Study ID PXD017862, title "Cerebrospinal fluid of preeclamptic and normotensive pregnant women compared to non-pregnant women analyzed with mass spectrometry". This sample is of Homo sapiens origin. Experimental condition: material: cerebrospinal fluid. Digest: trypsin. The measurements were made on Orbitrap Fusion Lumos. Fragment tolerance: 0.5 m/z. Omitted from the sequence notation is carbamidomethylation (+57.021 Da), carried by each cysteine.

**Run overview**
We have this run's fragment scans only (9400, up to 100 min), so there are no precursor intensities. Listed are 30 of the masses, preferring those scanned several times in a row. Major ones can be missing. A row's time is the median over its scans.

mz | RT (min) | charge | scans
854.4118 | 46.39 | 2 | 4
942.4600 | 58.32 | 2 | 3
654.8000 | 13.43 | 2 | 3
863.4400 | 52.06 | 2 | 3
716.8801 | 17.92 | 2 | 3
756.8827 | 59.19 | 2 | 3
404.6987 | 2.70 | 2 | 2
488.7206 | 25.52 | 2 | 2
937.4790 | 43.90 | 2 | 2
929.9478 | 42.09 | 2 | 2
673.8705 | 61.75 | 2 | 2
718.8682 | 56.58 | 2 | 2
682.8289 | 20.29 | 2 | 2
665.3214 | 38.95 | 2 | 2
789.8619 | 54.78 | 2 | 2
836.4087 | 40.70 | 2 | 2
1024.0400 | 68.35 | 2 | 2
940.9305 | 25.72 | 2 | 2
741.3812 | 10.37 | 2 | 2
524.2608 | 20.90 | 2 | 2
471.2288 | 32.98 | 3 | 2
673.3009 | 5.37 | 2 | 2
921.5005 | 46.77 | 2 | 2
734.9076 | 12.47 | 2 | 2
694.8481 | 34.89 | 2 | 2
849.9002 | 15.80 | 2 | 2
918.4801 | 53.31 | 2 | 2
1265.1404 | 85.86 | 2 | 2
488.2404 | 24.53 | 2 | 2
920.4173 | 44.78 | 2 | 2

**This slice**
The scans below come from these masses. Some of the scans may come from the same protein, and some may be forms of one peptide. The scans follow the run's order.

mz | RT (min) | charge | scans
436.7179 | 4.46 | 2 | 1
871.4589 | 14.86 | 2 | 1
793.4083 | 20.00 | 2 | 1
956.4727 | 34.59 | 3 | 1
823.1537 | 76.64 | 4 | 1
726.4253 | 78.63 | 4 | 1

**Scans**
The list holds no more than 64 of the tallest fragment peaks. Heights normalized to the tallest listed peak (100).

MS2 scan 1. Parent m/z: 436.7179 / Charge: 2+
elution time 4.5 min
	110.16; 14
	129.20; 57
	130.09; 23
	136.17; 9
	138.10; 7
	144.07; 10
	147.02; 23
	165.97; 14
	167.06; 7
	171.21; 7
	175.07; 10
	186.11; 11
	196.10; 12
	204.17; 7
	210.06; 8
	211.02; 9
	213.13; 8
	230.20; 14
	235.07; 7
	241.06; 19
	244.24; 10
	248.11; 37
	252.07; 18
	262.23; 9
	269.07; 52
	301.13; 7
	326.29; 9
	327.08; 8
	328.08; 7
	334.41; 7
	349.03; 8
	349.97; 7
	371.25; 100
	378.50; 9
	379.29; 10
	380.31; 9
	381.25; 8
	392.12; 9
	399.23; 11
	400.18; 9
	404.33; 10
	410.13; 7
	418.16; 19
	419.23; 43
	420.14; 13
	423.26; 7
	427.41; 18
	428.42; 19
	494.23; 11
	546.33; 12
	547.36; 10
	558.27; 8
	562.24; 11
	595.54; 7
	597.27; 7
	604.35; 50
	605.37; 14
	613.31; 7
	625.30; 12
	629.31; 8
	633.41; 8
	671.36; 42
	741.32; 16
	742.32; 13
Shortlist:
* MHGEGLTK (confidence 0.99)
From: Alpha-N-acetylneuraminate alpha-2,8-sialyltransferase ST8SIA3 (ST8SIA3, O43173)
Ions assigned: 147.02 y1+ | 248.11 y2+ | 418.16 y4+ | 604.35 y6+ | 741.32 y7+ | 371.25 y7++ | 269.07 b2+ | 625.30 b6+ | 129.20 y1-H2O+ | 494.23 b5-H2O+ | 241.06 a2+ | 597.27 a6+ | 110.16 imm. H | 605.37 y6+ isotope

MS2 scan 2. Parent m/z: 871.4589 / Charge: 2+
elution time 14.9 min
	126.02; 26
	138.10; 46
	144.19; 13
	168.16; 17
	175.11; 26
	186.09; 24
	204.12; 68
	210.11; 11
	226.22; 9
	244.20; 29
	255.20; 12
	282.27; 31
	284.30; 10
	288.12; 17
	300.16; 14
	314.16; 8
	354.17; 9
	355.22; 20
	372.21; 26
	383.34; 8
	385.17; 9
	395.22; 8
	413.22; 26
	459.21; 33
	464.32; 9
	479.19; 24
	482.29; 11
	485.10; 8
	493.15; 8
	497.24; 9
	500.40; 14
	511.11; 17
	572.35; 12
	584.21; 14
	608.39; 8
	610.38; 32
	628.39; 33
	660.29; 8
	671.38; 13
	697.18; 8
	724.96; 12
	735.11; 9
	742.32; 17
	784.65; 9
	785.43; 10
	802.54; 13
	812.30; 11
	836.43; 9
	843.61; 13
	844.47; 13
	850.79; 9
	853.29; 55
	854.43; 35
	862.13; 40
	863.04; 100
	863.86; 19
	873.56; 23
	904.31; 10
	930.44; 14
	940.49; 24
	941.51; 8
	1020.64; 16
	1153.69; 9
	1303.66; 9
Shortlist:
* RGGAAVGGGEQPPPAPAPR (confidence 0.90)
From: Xylosyltransferase 1 (XYLT1, Q86Y38)
Ions assigned: 175.11 y1+ | 511.11 y5+ | 802.54 y8+ | 930.44 y9+ | 413.22 b5+ | 812.30 b10+ | 940.49 b11+ | 255.20 y2-NH3+ | 785.43 y8-NH3+ | 395.22 b5-H2O+ | 186.09 a2+ | 314.16 a4+ | 385.17 a5+ | 608.39 y6+ or b8-H2O+ | 862.13 parent-H2O++ | 941.51 b11+ isotope

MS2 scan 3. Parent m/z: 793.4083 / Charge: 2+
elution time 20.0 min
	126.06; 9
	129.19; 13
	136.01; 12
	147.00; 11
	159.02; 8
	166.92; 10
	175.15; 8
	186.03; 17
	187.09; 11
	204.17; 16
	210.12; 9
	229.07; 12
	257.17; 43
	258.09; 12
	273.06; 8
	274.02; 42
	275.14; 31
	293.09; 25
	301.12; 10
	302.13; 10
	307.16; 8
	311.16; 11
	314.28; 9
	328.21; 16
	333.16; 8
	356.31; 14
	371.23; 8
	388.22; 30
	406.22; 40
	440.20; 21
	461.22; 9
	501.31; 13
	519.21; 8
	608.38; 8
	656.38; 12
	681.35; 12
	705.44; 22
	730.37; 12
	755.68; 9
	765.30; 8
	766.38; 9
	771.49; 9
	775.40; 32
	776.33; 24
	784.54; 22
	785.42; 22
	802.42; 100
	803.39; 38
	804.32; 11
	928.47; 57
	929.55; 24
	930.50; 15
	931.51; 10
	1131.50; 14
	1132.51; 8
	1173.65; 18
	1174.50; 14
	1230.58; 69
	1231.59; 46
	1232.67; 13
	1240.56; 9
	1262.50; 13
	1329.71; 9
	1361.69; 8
Against scan 2, this peptide measures about 156.10 Da lighter. The peaks in common include scan 2's y1+, y8+ and y9+. Moved by the same mass: that scan's b5+ to 257.17 (b4+ here), b10+ to 656.38 (b9+ here).
Shortlist:
* GGAAVGGGEQPPPAPAPR (confidence 0.99)
From: Xylosyltransferase 1 (XYLT1, Q86Y38)
Ions assigned: 175.15 y1+ | 440.20 y4+ | 608.38 y6+ | 705.44 y7+ | 802.42 y8+ | 930.50 y9+ | 1173.65 y12+ | 1230.58 y13+ | 1329.71 y14+ | 765.30 y17++ | 186.03 b3+ | 257.17 b4+ | 356.31 b5+ | 656.38 b9+ | 766.38 b10-H2O+ | 229.07 a4+ | 328.21 a5+ | 784.54 parent-H2O++ | 803.39 y8+ isotope | 931.51 y9+ isotope | 1174.50 y12+ isotope | 1231.59 y13+ isotope

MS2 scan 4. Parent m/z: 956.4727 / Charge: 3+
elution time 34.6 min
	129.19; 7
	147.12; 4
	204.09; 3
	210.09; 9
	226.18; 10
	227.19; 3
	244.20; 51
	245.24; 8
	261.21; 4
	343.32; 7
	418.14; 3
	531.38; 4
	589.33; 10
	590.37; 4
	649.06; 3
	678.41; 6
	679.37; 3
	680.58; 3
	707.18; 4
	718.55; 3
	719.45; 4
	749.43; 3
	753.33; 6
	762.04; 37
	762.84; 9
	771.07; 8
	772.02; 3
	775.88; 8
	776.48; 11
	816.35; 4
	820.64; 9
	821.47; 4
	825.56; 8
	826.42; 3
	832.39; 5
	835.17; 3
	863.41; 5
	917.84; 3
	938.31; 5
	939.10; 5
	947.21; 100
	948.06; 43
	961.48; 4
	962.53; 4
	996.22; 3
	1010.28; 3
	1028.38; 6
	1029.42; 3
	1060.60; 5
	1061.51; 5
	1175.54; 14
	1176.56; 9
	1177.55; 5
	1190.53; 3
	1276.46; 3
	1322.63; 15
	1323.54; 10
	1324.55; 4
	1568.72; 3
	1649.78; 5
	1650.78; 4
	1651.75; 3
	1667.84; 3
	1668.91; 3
Shortlist:
* MSTNGVSNGVSNGLHLHSNGFRLPESR (confidence 0.90)
From: WD and tetratricopeptide repeats protein 1 (WDTC1, Q8N5D0)
Ions assigned: 961.48 y8+ | 947.21 b10+ | 1568.72 b16+ | 1190.53 b23++ | 244.20 y2-H2O+ | 719.45 b15-H2O++ | 948.06 b10+ isotope

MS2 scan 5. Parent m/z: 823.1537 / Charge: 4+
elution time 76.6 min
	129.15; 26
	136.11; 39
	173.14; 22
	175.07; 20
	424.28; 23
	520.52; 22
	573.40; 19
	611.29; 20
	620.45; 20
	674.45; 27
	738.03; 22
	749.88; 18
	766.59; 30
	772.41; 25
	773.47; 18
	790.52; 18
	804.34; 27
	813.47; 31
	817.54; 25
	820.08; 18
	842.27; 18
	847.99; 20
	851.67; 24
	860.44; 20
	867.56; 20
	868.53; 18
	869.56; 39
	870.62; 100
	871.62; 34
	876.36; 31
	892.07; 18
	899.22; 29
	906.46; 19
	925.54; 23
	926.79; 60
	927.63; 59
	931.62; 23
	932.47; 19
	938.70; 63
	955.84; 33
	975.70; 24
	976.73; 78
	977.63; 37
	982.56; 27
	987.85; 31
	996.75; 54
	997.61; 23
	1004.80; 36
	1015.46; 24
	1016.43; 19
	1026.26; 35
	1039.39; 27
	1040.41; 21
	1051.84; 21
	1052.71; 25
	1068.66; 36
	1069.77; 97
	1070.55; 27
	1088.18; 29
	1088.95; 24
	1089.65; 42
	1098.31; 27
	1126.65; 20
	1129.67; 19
Shortlist:
* ENFPNVLQPLPRMFAVQQAADFESQCPR (confidence 0.45)
* none of these (confidence 0.55)
From: Putative uncharacterized protein FLJ38767 (A8MZ25), if the peptide is right
Ions assigned: 175.07 y1+ | 804.34 y14++ | 1069.77 y18++ | 1039.39 b9+ | 906.46 y7-NH3+ | 982.56 b17-H2O++ | 1040.41 b9+ isotope

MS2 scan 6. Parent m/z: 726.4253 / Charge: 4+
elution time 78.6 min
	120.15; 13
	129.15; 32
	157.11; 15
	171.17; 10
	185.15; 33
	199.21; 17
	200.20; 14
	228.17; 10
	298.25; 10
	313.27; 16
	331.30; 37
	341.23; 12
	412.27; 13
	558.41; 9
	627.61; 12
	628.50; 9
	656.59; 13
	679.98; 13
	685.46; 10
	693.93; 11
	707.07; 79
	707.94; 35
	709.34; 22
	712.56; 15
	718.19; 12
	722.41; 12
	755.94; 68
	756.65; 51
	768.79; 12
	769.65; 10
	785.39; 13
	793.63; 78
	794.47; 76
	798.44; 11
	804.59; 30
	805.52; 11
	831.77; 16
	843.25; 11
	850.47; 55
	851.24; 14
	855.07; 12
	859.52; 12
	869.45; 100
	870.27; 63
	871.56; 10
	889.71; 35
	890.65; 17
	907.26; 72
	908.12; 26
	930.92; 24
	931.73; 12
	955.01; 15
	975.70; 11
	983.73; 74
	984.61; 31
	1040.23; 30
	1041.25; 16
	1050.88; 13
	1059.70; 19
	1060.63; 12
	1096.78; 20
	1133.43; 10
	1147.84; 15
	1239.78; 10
Shortlist:
* IALGGLLFPASNLRLPLVPALDGCLRR (confidence 0.99)
From: Sex hormone-binding globulin (SHBG, P04278)
Ions assigned: 331.30 y2+ | 889.71 y7+ | 975.70 y17++ | 1059.70 y19++ | 707.07 y19+++ | 1133.43 y20++ | 755.94 y20+++ | 793.63 y21+++ | 850.47 y23+++ | 869.45 y24+++ | 907.26 y25+++ | 930.92 y26+++ | 185.15 b2+ | 298.25 b3+ | 412.27 b5+ | 785.39 b8+ | 712.56 b14++ | 313.27 y2-H2O+ | 871.56 y7-H2O+ | 157.11 a2+ or y1-H2O+ | 120.15 imm. F | 890.65 y7+ isotope

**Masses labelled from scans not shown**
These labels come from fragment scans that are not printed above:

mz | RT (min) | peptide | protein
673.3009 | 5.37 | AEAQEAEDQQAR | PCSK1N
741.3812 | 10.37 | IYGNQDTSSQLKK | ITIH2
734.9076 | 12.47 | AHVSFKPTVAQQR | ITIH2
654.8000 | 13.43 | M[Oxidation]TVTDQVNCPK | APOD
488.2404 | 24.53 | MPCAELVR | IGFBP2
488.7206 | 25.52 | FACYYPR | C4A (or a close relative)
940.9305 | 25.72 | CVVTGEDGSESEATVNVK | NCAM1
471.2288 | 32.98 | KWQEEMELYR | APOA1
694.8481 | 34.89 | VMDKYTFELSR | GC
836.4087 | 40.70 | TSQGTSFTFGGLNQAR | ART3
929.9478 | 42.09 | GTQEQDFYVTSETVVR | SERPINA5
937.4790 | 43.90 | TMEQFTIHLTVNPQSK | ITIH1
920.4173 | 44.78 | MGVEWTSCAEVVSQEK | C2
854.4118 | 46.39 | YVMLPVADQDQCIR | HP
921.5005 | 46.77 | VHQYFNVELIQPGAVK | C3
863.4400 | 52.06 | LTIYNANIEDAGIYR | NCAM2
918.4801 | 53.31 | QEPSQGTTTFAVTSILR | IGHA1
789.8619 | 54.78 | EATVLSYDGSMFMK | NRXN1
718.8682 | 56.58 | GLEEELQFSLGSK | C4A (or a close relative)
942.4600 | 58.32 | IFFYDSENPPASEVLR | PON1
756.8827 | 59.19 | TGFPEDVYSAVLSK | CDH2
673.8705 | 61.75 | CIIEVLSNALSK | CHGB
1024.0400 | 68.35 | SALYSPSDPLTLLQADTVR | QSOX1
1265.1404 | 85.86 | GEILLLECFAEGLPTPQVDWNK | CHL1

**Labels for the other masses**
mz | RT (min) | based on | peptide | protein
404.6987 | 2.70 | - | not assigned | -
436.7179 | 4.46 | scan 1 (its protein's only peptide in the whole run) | MHGEGLTK | ST8SIA3 (rests on one peptide)
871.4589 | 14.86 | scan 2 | RGGAAVGGGEQPPPAPAPR | XYLT1
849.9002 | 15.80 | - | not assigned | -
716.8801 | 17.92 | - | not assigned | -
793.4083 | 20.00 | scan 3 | GGAAVGGGEQPPPAPAPR | XYLT1
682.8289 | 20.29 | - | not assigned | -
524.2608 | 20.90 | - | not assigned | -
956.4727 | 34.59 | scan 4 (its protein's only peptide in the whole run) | MSTNGVSNGVSNGLHLHSNGFRLPESR | WDTC1 (rests on one peptide)
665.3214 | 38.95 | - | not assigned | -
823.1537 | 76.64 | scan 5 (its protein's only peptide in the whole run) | ENFPNVLQPLPRMFAVQQAADFESQCPR (only a guess) | Putative uncharacterized protein FLJ38767 (A8MZ25), if the peptide is right (rests on one peptide)
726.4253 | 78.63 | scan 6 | IALGGLLFPASNLRLPLVPALDGCLRR | SHBG

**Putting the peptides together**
- Scans 2 and 3: 2 peptides of Xylosyltransferase 1 (XYLT1, Q86Y38). These scans cover residues 46-64 of its 959 residues.